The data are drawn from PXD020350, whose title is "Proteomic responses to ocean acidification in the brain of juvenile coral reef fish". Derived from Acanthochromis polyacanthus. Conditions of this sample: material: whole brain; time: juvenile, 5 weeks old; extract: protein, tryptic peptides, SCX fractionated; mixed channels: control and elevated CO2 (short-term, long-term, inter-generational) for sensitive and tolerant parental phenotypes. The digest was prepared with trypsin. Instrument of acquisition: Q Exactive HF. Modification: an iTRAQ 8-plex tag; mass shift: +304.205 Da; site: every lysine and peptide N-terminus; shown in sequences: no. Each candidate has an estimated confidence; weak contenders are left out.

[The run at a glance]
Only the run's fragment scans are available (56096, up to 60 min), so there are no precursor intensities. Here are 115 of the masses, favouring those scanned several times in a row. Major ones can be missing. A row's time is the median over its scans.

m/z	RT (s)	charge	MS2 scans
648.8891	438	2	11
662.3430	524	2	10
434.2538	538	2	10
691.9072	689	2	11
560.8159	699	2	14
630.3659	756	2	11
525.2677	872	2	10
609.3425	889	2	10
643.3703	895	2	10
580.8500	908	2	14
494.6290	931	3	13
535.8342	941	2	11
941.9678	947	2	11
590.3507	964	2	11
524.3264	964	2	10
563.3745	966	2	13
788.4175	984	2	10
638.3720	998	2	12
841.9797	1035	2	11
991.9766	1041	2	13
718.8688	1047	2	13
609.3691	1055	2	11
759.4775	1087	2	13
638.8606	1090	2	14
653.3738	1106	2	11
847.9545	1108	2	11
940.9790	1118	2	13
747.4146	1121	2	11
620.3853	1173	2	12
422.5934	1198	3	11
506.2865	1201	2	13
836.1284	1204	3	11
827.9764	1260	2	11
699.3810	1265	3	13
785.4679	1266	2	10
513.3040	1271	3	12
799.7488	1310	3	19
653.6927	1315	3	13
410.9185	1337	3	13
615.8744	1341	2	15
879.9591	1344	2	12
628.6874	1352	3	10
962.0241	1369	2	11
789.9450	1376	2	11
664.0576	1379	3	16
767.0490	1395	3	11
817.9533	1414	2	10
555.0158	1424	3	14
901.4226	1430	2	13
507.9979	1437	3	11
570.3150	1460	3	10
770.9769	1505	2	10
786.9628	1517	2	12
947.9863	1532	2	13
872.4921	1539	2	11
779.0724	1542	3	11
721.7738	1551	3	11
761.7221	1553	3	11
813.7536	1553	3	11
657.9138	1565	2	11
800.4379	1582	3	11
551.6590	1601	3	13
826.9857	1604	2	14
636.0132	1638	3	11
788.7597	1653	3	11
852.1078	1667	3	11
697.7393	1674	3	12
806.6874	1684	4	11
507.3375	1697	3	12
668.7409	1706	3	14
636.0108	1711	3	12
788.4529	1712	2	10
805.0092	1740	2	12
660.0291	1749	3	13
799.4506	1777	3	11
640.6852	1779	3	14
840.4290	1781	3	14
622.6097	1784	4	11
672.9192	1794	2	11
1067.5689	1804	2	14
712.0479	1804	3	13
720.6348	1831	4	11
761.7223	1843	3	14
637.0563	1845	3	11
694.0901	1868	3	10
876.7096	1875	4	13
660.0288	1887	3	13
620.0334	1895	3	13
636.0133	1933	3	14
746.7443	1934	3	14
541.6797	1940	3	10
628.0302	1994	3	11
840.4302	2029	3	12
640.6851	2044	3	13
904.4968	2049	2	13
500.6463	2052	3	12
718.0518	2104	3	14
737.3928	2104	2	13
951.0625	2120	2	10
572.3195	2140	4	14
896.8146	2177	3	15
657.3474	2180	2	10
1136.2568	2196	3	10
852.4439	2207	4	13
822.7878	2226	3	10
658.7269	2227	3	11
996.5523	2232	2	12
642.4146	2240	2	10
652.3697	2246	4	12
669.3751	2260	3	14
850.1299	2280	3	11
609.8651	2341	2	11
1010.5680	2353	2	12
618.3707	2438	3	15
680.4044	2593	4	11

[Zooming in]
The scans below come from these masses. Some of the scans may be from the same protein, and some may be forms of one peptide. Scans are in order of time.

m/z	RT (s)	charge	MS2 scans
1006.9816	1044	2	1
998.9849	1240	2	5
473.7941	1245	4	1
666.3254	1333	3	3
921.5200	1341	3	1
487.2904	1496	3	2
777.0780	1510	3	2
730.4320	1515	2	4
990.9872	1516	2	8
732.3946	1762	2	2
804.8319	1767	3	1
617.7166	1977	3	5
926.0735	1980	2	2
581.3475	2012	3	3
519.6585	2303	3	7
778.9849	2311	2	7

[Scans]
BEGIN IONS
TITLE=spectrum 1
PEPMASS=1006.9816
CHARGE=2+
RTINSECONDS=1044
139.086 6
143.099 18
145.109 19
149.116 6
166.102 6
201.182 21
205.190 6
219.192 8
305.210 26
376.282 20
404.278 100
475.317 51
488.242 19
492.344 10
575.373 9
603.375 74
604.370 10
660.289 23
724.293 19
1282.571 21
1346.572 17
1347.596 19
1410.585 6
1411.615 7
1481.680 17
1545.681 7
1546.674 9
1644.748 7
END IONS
Fragment ions: b1 404.28, b3 603.38, b2 475.32, whole tag 305.21, y6-CH4SO 660.29, a1 376.28, y4-CH4SO 488.24, y6 724.29, y14-CH4SO 13C 1546.67, y14-CH4SO 1545.68, y12 1410.59
Ranked matches:
* VAQPVVEM[Oxidation]DGDEM[Oxidation]TR, 90%
From: Isocitrate dehydrogenase [NADP] (A0A3Q1G8R7)

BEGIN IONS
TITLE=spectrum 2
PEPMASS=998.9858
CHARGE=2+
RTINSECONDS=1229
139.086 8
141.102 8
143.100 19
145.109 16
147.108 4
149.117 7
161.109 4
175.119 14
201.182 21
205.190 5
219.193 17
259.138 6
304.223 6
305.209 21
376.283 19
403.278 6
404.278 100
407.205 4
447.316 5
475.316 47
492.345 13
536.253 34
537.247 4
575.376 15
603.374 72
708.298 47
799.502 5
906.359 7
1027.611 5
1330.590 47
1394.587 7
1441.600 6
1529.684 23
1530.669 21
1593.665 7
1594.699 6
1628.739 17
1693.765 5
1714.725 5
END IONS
Relative to scan 1, this peptide measures about 15.99 Da lighter. The peaks in common include that scan's b1, b2 and b3. Moved by the same mass: that scan's y6 to 708.30, y12 to 1394.59.
Fragment ions: b1 404.28, b3 603.37, y6 708.30, y12-CH4SO 1330.59, b2 475.32, y4 536.25, y14-CH4SO 1529.68, whole tag 305.21, a1 376.28, a3 575.38, y1 175.12, y14 1593.67, y12 1394.59, y8-CH4SO 906.36, y2-NH3 259.14, b5 799.50, a2 447.32, b7 1027.61, y3 407.21
Ranked matches:
* VAQPVVEM[Oxidation]DGDEMTR, 99%
From: Isocitrate dehydrogenase [NADP] (A0A3Q1G8R7)

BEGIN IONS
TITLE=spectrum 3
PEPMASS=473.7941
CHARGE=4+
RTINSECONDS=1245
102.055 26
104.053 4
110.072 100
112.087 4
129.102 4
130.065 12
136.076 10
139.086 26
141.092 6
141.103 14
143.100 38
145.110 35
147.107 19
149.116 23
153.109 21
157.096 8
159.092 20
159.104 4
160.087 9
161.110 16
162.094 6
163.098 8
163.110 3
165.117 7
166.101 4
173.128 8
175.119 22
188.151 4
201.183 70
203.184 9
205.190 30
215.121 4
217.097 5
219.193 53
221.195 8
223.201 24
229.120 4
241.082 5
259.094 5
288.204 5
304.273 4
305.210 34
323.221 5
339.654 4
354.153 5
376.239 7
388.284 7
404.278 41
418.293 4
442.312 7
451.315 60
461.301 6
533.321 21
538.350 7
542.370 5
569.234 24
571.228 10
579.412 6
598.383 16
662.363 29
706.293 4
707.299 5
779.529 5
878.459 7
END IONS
Fragment ions: y1 451.32, b1 404.28, whole tag 305.21, b3 662.36, immonium E 102.06, b2 533.32, y2^2+ 442.31, b5-H2O 878.46, y4^2+ 542.37
Ranked matches:
* VEEFSLKK, 99%
From: Isocitrate dehydrogenase [NADP] (A0A3Q1G8R7)

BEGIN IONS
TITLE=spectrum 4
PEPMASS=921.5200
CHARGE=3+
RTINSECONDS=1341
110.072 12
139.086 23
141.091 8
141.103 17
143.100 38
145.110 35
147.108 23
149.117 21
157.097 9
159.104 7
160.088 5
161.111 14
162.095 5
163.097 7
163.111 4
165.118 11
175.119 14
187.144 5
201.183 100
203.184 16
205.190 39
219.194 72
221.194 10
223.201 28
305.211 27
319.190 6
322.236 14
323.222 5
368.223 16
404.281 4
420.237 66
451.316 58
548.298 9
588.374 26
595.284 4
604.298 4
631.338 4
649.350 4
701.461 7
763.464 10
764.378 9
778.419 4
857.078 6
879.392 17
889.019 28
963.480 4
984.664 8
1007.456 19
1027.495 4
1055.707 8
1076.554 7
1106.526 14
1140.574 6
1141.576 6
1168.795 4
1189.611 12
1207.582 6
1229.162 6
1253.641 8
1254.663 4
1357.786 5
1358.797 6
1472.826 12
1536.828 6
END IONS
Fragment ions: b1 420.24, y1 451.32, whole tag 305.21, b6 1007.46, b5 879.39, b7 1106.53, b2 548.30, b4 764.38, y4 1055.71, y3 984.66, b8 1207.58, b3-H2O 631.34, y5 1168.80, b3 649.35
Ranked matches:
* DQTDDQVTIDSALATKK with an M+1 precursor, 99%
From: Isocitrate dehydrogenase [NADP] (A0A3Q1G8R7)

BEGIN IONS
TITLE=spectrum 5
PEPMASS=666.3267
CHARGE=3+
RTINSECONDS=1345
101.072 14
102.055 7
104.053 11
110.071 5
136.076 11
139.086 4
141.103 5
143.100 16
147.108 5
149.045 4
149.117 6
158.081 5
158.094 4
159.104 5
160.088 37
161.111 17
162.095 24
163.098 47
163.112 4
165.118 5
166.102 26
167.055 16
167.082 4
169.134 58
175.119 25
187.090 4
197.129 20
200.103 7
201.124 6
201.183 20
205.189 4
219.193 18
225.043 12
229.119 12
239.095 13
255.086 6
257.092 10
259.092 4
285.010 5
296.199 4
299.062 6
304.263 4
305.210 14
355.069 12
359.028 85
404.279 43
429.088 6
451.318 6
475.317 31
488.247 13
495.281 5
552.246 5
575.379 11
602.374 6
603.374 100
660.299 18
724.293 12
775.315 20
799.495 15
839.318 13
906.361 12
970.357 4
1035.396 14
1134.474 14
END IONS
Same neutral mass as scan 2, in a different charge state, but 2 min later. A modification may sit on another residue here, which would move the fragments between the two sites. Recurring here: that scan's b1, b2, b3, b5 and y1.
Fragment ions: b3 603.37, b1 404.28, b2 475.32, y1 175.12, y7-CH4SO 775.32, b5 799.50, y9-CH4SO 1035.40, immonium Q 101.07, whole tag 305.21, y10-CH4SO 1134.47, y4-CH4SO 488.25, y7 839.32, y8-CH4SO 906.36, y6 724.29, immonium M 104.05, a3 575.38, immonium E 102.06, y4 552.25, y8 970.36, PVV internal 296.20, y1-NH3 158.09
Ranked matches:
* VAQPVVEMDGDEM[Oxidation]TR, 99%
From: Isocitrate dehydrogenase [NADP] (A0A3Q1G8R7)

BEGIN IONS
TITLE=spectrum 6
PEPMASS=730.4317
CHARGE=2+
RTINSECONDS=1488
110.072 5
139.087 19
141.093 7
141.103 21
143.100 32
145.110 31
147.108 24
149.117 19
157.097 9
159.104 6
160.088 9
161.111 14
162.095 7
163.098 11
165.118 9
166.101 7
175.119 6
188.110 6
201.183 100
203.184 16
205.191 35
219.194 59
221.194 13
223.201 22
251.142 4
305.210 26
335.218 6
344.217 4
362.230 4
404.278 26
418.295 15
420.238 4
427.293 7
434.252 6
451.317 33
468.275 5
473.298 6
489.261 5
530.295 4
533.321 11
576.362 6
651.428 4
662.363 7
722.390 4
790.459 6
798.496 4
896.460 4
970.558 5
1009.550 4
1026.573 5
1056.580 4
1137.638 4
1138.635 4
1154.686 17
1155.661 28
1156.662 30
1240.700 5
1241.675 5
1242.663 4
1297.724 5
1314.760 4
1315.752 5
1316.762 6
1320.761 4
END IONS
Relative to scan 3, this peptide measures about 432.30 Da lighter. The peaks in common include scan 3's b1, b2, b3 and y1.
Fragment ions: y1 451.32, b1 404.28, whole tag 305.21, b2 533.32, b3 662.36, b6 1009.55, y6 1056.58, y3 651.43, b5 896.46, y4 798.50
Ranked matches:
* VEEFSLK, 90%
From: Isocitrate dehydrogenase [NADP] (A0A3Q1G8R7)

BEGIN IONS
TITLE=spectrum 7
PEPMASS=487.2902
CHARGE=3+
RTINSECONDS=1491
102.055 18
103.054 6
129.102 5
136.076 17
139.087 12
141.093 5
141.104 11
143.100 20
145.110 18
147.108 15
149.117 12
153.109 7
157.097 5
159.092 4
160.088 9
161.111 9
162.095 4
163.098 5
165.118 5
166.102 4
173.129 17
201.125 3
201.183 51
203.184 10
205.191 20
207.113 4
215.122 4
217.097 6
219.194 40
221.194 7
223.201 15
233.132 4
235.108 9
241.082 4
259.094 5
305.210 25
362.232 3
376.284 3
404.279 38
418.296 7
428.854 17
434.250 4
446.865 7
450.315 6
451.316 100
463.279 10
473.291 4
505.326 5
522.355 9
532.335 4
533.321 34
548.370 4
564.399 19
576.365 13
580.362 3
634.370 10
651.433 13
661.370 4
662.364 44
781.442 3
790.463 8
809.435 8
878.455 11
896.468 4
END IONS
Same neutral mass as scan 6, in a different charge state and at about the same time. Recurring here: scan 6's b1, b2, b3, b5, y1 and y3.
Fragment ions: y1 451.32, b3 662.36, b1 404.28, b2 533.32, whole tag 305.21, y2 564.40, immonium E 102.06, y3 651.43, b5-H2O 878.46, a3 634.37, b4 809.44, a2 505.33, b5 896.47, a1 376.28, a4 781.44
Ranked matches:
* VEEFSLK, 99%
From: Isocitrate dehydrogenase [NADP] (A0A3Q1G8R7)

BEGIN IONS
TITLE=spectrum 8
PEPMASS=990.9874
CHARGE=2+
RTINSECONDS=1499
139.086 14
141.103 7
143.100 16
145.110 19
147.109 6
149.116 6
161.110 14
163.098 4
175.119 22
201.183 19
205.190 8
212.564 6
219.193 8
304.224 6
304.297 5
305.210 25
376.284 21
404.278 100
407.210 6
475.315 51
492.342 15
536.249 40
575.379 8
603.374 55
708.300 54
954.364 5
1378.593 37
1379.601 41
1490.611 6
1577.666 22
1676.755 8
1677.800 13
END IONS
Against scan 2, this peptide measures about 16.00 Da lighter. The peaks in common include that scan's b1, b2, b3, y1, y3, y4 and y6. Shifted by that mass: that scan's y12 to 1378.59, y14 to 1577.67.
Fragment ions: b1 404.28, b3 603.37, y6 708.30, b2 475.32, y12 13C 1379.60, y4 536.25, y12 1378.59, whole tag 305.21, y1 175.12, y14 1577.67, a1 376.28, a3 575.38, y3 407.21, y8 954.36
Ranked matches:
* VAQPVVEMDGDEMTR, 99%
From: Isocitrate dehydrogenase [NADP] (A0A3Q1G8R7)

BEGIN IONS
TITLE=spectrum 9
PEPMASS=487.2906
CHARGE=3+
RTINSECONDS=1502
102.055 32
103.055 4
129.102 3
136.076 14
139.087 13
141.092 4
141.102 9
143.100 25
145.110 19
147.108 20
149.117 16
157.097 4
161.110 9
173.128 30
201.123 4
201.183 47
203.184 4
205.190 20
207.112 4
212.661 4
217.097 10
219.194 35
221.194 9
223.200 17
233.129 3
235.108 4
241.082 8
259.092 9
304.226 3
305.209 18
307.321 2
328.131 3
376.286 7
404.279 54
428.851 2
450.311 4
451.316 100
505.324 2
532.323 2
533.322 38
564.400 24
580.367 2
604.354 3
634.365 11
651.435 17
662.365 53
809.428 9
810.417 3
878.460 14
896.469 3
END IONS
Same neutral mass as scan 6, at another charge and at about the same time. Recurring here: that scan's b1, b2, b3, b5, y1 and y3.
Fragment ions: y1 451.32, b1 404.28, b3 662.37, b2 533.32, immonium E 102.06, SL-CO internal 173.13, y2 564.40, whole tag 305.21, y3 651.44, b5-H2O 878.46, a3 634.37, FS-H2O internal 217.10, b4 809.43, EE internal 259.09, EE-H2O internal 241.08, a1 376.29, FS-CO internal 207.11, SL internal 201.12, FS internal 235.11, b5 896.47, a2 505.32
Ranked matches:
* VEEFSLK, 99%
From: Isocitrate dehydrogenase [NADP] (A0A3Q1G8R7)

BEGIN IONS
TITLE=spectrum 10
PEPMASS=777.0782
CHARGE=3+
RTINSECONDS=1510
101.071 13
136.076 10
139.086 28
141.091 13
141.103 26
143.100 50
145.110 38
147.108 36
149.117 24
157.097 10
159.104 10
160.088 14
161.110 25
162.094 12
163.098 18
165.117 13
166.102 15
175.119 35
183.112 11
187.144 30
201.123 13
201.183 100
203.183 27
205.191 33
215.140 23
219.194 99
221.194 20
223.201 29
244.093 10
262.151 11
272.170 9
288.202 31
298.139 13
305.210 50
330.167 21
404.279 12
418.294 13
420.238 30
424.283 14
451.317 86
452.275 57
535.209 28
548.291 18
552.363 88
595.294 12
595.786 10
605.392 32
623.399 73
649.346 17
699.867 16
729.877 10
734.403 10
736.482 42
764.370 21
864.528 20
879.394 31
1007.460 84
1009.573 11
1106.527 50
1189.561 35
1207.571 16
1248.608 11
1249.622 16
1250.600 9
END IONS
Fragment ions: y2 552.36, y1 451.32, b6 1007.46, y3 623.40, b7 1106.53, whole tag 305.21, y4 736.48, b8-H2O 1189.56, y3-H2O 605.39, b5 879.39, b1 420.24, b4 764.37, TID internal 330.17, b2 548.29, b3 649.35, b8 1207.57, immonium Q 101.07, y7 1009.57
Ranked matches:
* DQTDDQVTIDSALATK, 99%
From: Isocitrate dehydrogenase [NADP] (A0A3Q1G8R7)

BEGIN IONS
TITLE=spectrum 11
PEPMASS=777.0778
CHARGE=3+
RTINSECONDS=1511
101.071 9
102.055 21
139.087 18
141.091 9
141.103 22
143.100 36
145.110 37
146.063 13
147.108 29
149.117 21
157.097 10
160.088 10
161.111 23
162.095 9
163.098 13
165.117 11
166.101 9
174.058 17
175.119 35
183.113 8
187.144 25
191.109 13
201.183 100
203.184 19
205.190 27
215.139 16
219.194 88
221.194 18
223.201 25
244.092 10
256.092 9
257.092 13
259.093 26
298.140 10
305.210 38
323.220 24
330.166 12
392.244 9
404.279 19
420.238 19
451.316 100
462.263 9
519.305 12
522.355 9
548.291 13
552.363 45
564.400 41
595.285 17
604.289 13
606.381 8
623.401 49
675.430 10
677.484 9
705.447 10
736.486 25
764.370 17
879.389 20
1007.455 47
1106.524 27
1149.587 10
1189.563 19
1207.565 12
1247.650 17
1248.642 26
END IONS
Same precursor as scan 10 and at about the same time. Recurring here: that scan's b5, b6, b7, b8, y1, y2, y3 and y4.
Fragment ions: y1 451.32, y3 623.40, b6 1007.46, y2 552.36, whole tag 305.21, b7 1106.52, y4 736.49, b5 879.39, b8-H2O 1189.56, b1 420.24, b4 764.37, b2 548.29, TID internal 330.17, b8 1207.57, immonium Q 101.07, a1 392.24
Ranked matches:
* DQTDDQVTIDSALATK, 90%
From: Isocitrate dehydrogenase [NADP] (A0A3Q1G8R7)

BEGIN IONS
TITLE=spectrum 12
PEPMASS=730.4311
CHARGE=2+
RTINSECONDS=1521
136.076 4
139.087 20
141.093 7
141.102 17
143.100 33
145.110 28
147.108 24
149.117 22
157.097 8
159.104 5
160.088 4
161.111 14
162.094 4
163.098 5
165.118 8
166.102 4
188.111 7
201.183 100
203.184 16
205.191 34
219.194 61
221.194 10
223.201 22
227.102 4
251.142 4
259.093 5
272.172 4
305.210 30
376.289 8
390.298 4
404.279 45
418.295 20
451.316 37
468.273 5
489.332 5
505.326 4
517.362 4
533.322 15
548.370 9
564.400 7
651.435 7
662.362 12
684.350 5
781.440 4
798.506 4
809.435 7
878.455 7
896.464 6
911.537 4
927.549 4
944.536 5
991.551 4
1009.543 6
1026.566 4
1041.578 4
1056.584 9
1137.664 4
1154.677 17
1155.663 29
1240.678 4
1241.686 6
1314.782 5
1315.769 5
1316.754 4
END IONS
The same neutral mass as scan 7, at another charge. Shared peaks include that scan's b1, b2, b3, b4, b5, y1, y2 and y3.
Fragment ions: b1 404.28, y1 451.32, whole tag 305.21, b2 533.32, b3 662.36, y6 1056.58, a1 376.29, y2 564.40, b4 809.44, y3 651.44, b5-H2O 878.46, b5 896.46, b6 1009.54, y4 798.51, a4 781.44, b6-H2O 991.55, a2 505.33, y5 927.55
Ranked matches:
* VEEFSLK, 99%
From: Isocitrate dehydrogenase [NADP] (A0A3Q1G8R7)

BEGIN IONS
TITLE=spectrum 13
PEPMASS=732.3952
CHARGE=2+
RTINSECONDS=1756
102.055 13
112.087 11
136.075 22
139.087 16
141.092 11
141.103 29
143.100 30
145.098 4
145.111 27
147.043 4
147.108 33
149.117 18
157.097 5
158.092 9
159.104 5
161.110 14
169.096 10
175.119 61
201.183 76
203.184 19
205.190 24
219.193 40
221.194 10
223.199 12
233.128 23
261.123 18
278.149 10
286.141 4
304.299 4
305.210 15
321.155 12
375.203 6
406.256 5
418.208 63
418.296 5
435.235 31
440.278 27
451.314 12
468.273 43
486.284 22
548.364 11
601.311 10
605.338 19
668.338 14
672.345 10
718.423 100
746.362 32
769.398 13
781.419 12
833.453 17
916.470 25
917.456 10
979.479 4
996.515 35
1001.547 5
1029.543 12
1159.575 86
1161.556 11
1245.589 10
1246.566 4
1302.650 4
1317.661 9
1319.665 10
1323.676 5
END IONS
Fragment ions: y6 718.42, y3-NH3 418.21, y1 175.12, b1 468.27, y8 996.52, b3 746.36, y3 435.24, a1 440.28, b5 916.47, PY-CO internal 233.13, immonium Y 136.08, y5 605.34, PY internal 261.12, y7 833.45, whole tag 305.21, b6 1029.54, y2-NH3 321.16, immonium R-NH3 112.09, y1-NH3 158.09, DLG internal 286.14, y8-NH3 979.48
Ranked matches:
* YYDLGLPYR, 99%
From: Isocitrate dehydrogenase [NADP] (A0A3Q1G8R7)

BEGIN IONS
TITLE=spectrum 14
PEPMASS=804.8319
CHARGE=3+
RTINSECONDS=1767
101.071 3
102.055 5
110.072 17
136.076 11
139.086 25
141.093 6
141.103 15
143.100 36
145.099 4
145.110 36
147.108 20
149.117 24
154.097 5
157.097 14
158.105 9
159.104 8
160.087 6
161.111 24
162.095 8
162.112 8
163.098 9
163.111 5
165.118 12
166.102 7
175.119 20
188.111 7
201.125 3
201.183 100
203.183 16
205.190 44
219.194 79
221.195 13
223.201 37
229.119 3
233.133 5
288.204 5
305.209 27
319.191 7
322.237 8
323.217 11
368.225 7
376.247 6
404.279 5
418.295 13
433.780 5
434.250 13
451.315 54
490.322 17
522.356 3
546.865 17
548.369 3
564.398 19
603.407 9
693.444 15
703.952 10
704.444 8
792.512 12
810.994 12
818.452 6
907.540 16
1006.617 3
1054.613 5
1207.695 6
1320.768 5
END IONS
Fragment ions: y1 451.32, y2 564.40, b3^2+ 490.32, b4^2+ 546.87, y5 907.54, y3 693.44, b1 434.25, y4 792.51, b9^2+ 810.99, b7^2+ 703.95, b5^2+ 603.41, y8 1207.70, y9 1320.77, immonium E 102.06, b2^2+ 433.78, y6 1006.62
Ranked matches:
* EKLILSNVDVELK, 99%
From: Isocitrate dehydrogenase [NADP] (A0A3Q1G8R7)

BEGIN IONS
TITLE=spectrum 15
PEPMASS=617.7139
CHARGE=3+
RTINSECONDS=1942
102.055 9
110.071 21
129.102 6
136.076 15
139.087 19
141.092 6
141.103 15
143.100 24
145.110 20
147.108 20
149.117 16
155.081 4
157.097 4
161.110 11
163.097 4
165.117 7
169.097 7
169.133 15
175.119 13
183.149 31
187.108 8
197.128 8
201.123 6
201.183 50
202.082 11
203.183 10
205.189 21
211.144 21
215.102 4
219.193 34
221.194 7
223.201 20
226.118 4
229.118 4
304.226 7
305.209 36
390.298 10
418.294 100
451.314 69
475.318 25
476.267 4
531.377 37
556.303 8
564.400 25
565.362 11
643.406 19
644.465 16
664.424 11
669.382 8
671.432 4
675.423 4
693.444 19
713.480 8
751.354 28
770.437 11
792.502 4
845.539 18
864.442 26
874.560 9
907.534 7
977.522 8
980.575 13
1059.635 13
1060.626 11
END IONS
Relative to scan 14, the neutral mass is about 561.35 Da lighter. Recurring here: scan 14's y1, y2, y3, y4 and y5.
Fragment ions: b1 418.29, y1 451.31, b2 531.38, whole tag 305.21, y2 564.40, y3 693.44, b5 845.54, b3 644.47, b7 1059.64, a1 390.30, immonium E 102.06, b4-H2O 713.48, y5 907.53, y4 792.50, y3-H2O 675.42
Ranked matches:
* LILSNVDVELK, 90%
From: Isocitrate dehydrogenase [NADP] (A0A3Q1G8R7)

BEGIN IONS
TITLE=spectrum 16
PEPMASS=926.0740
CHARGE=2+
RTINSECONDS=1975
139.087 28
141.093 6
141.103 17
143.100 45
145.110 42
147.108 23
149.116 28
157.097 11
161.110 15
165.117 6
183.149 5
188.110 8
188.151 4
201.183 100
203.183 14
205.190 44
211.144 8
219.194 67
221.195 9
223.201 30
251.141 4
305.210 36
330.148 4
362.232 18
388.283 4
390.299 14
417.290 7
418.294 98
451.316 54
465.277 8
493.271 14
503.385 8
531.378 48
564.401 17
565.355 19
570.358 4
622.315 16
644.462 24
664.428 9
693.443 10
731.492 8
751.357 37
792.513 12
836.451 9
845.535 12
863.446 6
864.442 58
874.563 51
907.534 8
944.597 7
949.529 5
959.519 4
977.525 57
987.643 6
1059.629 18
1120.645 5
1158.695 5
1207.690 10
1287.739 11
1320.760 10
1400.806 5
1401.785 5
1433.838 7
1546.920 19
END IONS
Same neutral mass as scan 15, in a different charge state. The peaks in common include that scan's b3, b5, b7, y1, y2, y3, y4 and y5.
Fragment ions: b1 418.29, y1 451.32, b2 531.38, whole tag 305.21, b3 644.46, b7 1059.63, y2 564.40, a1 390.30, b5 845.54, y4 792.51, b9 1287.74, y3 693.44, y9 1320.76, a2 503.39, y5 907.53, b4 731.49, y10 1433.84, b6 944.60, b8 1158.70, y7 1120.65
Ranked matches:
* LILSNVDVELK, 99%
From: Isocitrate dehydrogenase [NADP] (A0A3Q1G8R7)

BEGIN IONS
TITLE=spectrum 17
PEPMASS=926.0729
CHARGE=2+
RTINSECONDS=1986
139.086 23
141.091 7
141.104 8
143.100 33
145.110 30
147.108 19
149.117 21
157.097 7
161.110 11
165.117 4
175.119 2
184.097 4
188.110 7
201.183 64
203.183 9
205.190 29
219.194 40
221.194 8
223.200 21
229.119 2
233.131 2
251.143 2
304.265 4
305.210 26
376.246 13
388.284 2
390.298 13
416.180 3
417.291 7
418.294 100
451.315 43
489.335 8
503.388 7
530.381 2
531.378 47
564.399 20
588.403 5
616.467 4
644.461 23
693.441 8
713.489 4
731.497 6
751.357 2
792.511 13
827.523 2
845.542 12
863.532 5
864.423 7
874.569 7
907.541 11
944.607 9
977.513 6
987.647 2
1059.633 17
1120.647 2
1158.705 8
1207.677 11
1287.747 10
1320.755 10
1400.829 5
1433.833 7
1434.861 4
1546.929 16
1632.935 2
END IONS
Same precursor as scan 16 and at about the same time. The peaks in common include scan 16's y1, y2, y3, y4, y5, y7, y9 and y10.
Fragment ions: b1 418.29, b2 531.38, y1 451.32, whole tag 305.21, b3 644.46, y2 564.40, b7 1059.63, y4 792.51, a1 390.30, b5 845.54, y5 907.54, y8 1207.68, y9 1320.76, b9 1287.75, b6 944.61, y3 693.44, b8 1158.71, a2 503.39, y10 1433.83, b4 731.50, b10 1400.83, b4-H2O 713.49, a3 616.47, y7 1120.65, VE internal 229.12, b5-H2O 827.52
Ranked matches:
* LILSNVDVELK, 99%
From: Isocitrate dehydrogenase [NADP] (A0A3Q1G8R7)

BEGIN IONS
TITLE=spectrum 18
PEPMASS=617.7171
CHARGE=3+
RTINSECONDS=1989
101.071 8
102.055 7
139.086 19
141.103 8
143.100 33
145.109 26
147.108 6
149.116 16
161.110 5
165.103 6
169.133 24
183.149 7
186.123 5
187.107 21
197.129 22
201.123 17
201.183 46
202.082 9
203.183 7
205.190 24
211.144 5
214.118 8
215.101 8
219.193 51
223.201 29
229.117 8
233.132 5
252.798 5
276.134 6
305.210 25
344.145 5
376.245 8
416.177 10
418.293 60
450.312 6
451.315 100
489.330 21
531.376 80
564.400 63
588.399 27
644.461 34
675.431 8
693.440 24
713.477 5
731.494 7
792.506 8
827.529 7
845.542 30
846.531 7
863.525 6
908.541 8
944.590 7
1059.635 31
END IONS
Same neutral mass as scan 17, in a different charge state and at about the same time. Recurring here: scan 17's b4, b5, b6, b7, y1, y2, y3 and y4.
Fragment ions: y1 451.32, b2 531.38, y2 564.40, b1 418.29, b3 644.46, b7 1059.64, b5 845.54, whole tag 305.21, y3 693.44, VD-CO internal 187.11, LS internal 201.12, SNVD internal 416.18, SN internal 202.08, VD internal 215.10, VE internal 229.12, y4 792.51, y3-H2O 675.43, NV internal 214.12, b4 731.49, immonium E 102.06, b6 944.59, b5-H2O 827.53, b4-H2O 713.48, NV-CO internal 186.12, DVE internal 344.15
Ranked matches:
* LILSNVDVELK, 99%
From: Isocitrate dehydrogenase [NADP] (A0A3Q1G8R7)

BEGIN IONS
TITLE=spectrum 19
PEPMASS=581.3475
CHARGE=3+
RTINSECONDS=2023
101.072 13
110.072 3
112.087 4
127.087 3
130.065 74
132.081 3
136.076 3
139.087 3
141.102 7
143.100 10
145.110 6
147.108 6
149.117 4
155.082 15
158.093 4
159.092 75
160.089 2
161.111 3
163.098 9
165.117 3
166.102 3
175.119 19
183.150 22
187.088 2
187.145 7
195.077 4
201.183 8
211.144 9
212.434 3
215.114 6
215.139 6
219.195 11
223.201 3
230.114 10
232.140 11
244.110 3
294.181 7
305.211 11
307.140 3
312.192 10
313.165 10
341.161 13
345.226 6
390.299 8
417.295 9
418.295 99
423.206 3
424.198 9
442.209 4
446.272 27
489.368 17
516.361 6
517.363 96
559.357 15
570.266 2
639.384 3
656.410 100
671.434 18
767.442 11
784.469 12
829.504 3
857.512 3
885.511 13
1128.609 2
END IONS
Fragment ions: y6 656.41, b1 418.30, b2 517.36, immonium W 159.09, y4 446.27, PI-CO internal 183.15, y1 175.12, b4 671.43, a2 489.37, y5 559.36, PG internal 155.08, PGW internal 341.16, immonium Q 101.07, y8 885.51, y7 784.47, whole tag 305.21, y7-NH3 767.44, y2 232.14, PIT internal 312.19, TQ internal 230.11, PI internal 211.14, a1 390.30, IT-CO internal 187.15, PIT-H2O internal 294.18, y2-NH3 215.11, y3 345.23, IT internal 215.14, immonium R-NH3 112.09, y1-NH3 158.09, PGWT internal 442.21, b5 857.51, y6-NH3 639.38, PG-CO internal 127.09, GW internal 244.11, y10 1128.61, PGWTQ internal 570.27
Ranked matches:
* LVPGWTQPITIGR, 99%
From: Isocitrate dehydrogenase [NADP] (A0A3Q1G8R7)

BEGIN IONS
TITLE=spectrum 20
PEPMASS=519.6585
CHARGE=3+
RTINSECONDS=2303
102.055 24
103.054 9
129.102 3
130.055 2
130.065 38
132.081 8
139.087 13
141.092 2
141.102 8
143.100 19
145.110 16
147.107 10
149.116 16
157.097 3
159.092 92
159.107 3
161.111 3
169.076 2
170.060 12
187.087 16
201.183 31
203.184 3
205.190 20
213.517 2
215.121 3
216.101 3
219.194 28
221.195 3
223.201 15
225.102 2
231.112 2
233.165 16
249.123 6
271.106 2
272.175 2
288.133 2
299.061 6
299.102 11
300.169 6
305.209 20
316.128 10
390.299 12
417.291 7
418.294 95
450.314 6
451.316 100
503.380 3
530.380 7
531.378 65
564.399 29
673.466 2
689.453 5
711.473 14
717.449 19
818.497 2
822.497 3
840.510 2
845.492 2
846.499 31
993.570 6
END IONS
Fragment ions: y1 451.32, b1 418.29, immonium W 159.09, b2 531.38, b4 846.50, y2 564.40, immonium E 102.06, whole tag 305.21, y3 711.47, a1 390.30, WE internal 316.13, IW internal 300.17, b5 993.57, y4-H2O 822.50, a2 503.38, y4 840.51, IW-CO internal 272.18, WE-CO internal 288.13
Ranked matches:
* IIWEFIK, 98%
From: Isocitrate dehydrogenase [NADP] (A0A3Q1G8R7)

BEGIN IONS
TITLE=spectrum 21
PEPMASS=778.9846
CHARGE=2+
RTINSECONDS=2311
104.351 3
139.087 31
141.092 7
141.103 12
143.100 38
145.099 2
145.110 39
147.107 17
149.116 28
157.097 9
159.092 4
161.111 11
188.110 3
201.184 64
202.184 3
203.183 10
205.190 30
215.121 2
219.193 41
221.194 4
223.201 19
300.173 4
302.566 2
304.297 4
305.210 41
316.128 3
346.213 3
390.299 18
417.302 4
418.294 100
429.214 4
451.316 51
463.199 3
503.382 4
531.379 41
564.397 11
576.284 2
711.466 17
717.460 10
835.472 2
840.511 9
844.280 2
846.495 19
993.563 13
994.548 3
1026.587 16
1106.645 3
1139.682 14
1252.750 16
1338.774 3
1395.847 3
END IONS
Same neutral mass as scan 20, in a different charge state and at about the same time. Recurring here: that scan's b1, b2, b4, b5, y1, y2, y3 and y4.
Fragment ions: b1 418.29, y1 451.32, whole tag 305.21, b2 531.38, b4 846.50, a1 390.30, y3 711.47, y5 1026.59, y6 1139.68, b5 993.56, y2 564.40, b3 717.46, y4 840.51, immonium W 159.09, a2 503.38, IWE internal 429.21, WE internal 316.13, b6 1106.65
Ranked matches:
* IIWEFIK, 98%
From: Isocitrate dehydrogenase [NADP] (A0A3Q1G8R7)

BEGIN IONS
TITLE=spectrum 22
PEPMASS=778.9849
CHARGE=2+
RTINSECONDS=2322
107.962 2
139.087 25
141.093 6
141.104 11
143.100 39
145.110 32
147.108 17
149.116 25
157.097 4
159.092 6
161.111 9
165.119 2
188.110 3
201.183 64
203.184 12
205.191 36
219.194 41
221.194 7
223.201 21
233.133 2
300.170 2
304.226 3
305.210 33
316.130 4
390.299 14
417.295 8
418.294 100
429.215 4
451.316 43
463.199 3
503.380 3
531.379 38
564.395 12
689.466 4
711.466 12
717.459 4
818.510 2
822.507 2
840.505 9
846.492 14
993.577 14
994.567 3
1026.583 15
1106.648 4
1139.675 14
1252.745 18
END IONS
Same precursor as scan 21 and at about the same time. Recurring here: scan 21's b5, b6, y1, y2, y3, y4, y5 and y6.
Fragment ions: b1 418.29, y1 451.32, b2 531.38, whole tag 305.21, y5 1026.58, y6 1139.68, a1 390.30, b5 993.58, b4 846.49, y2 564.40, y3 711.47, y4 840.51, immonium W 159.09, b6 1106.65, b3 717.46, WE internal 316.13, a3 689.47, a2 503.38, y4-H2O 822.51, IW internal 300.17
Ranked matches:
* IIWEFIK, 98%
From: Isocitrate dehydrogenase [NADP] (A0A3Q1G8R7)

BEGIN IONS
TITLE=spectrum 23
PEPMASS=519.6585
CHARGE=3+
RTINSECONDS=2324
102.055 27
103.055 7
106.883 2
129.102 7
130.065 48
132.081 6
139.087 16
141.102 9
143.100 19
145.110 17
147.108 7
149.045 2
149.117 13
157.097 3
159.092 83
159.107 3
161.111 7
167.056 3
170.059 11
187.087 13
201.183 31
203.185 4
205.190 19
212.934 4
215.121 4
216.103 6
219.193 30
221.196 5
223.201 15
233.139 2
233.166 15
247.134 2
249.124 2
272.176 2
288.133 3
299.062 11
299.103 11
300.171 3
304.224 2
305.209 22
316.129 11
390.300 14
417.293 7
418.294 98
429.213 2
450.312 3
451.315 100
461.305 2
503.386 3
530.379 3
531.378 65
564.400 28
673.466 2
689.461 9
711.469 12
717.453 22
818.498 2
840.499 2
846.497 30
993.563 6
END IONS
Same precursor as scan 20 and at about the same time. Recurring here: scan 20's b1, b2, b4, b5, y1, y2, y3 and y4.
Fragment ions: y1 451.32, b1 418.29, immonium W 159.09, b2 531.38, b4 846.50, y2 564.40, immonium E 102.06, whole tag 305.21, b3 717.45, a1 390.30, y3 711.47, WE internal 316.13, a3 689.46, b5 993.56, IW internal 300.17, a2 503.39, WE-CO internal 288.13, y4 840.50, a4 818.50, IWE internal 429.21, IW-CO internal 272.18
Ranked matches:
* IIWEFIK, 98%
From: Isocitrate dehydrogenase [NADP] (A0A3Q1G8R7)

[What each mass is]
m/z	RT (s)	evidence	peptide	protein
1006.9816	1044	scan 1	VAQPVVEM[Oxidation]DGDEM[Oxidation]TR	Isocitrate dehydrogenase [NADP] (A0A3Q1G8R7)
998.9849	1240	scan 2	VAQPVVEM[Oxidation]DGDEMTR	Isocitrate dehydrogenase [NADP] (A0A3Q1G8R7)
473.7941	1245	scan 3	VEEFSLKK	Isocitrate dehydrogenase [NADP] (A0A3Q1G8R7)
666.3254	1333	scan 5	VAQPVVEMDGDEM[Oxidation]TR	Isocitrate dehydrogenase [NADP] (A0A3Q1G8R7)
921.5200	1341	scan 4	DQTDDQVTIDSALATKK with an M+1 precursor	Isocitrate dehydrogenase [NADP] (A0A3Q1G8R7)
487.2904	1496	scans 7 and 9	VEEFSLK	Isocitrate dehydrogenase [NADP] (A0A3Q1G8R7)
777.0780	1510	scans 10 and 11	DQTDDQVTIDSALATK	Isocitrate dehydrogenase [NADP] (A0A3Q1G8R7)
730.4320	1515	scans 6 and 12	VEEFSLK	Isocitrate dehydrogenase [NADP] (A0A3Q1G8R7)
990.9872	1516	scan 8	VAQPVVEMDGDEMTR	Isocitrate dehydrogenase [NADP] (A0A3Q1G8R7)
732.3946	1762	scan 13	YYDLGLPYR	Isocitrate dehydrogenase [NADP] (A0A3Q1G8R7)
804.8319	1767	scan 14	EKLILSNVDVELK	Isocitrate dehydrogenase [NADP] (A0A3Q1G8R7)
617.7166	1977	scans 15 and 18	LILSNVDVELK	Isocitrate dehydrogenase [NADP] (A0A3Q1G8R7)
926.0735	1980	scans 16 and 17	LILSNVDVELK	Isocitrate dehydrogenase [NADP] (A0A3Q1G8R7)
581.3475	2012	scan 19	LVPGWTQPITIGR	Isocitrate dehydrogenase [NADP] (A0A3Q1G8R7)
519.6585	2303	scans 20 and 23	IIWEFIK	Isocitrate dehydrogenase [NADP] (A0A3Q1G8R7)
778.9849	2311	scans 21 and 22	IIWEFIK	Isocitrate dehydrogenase [NADP] (A0A3Q1G8R7)

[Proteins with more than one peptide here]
- Scans 1, 2, 3, 4, 5, 6, 7, 8, 9, 10, 11, 12, 13, 14, 15, 16, 17, 18, 19, 20, 21, 22 and 23: 10 peptides of Isocitrate dehydrogenase [NADP] (A0A3Q1G8R7). These scans cover residues 47-107, 124-131 and 161-173 of its 452 residues.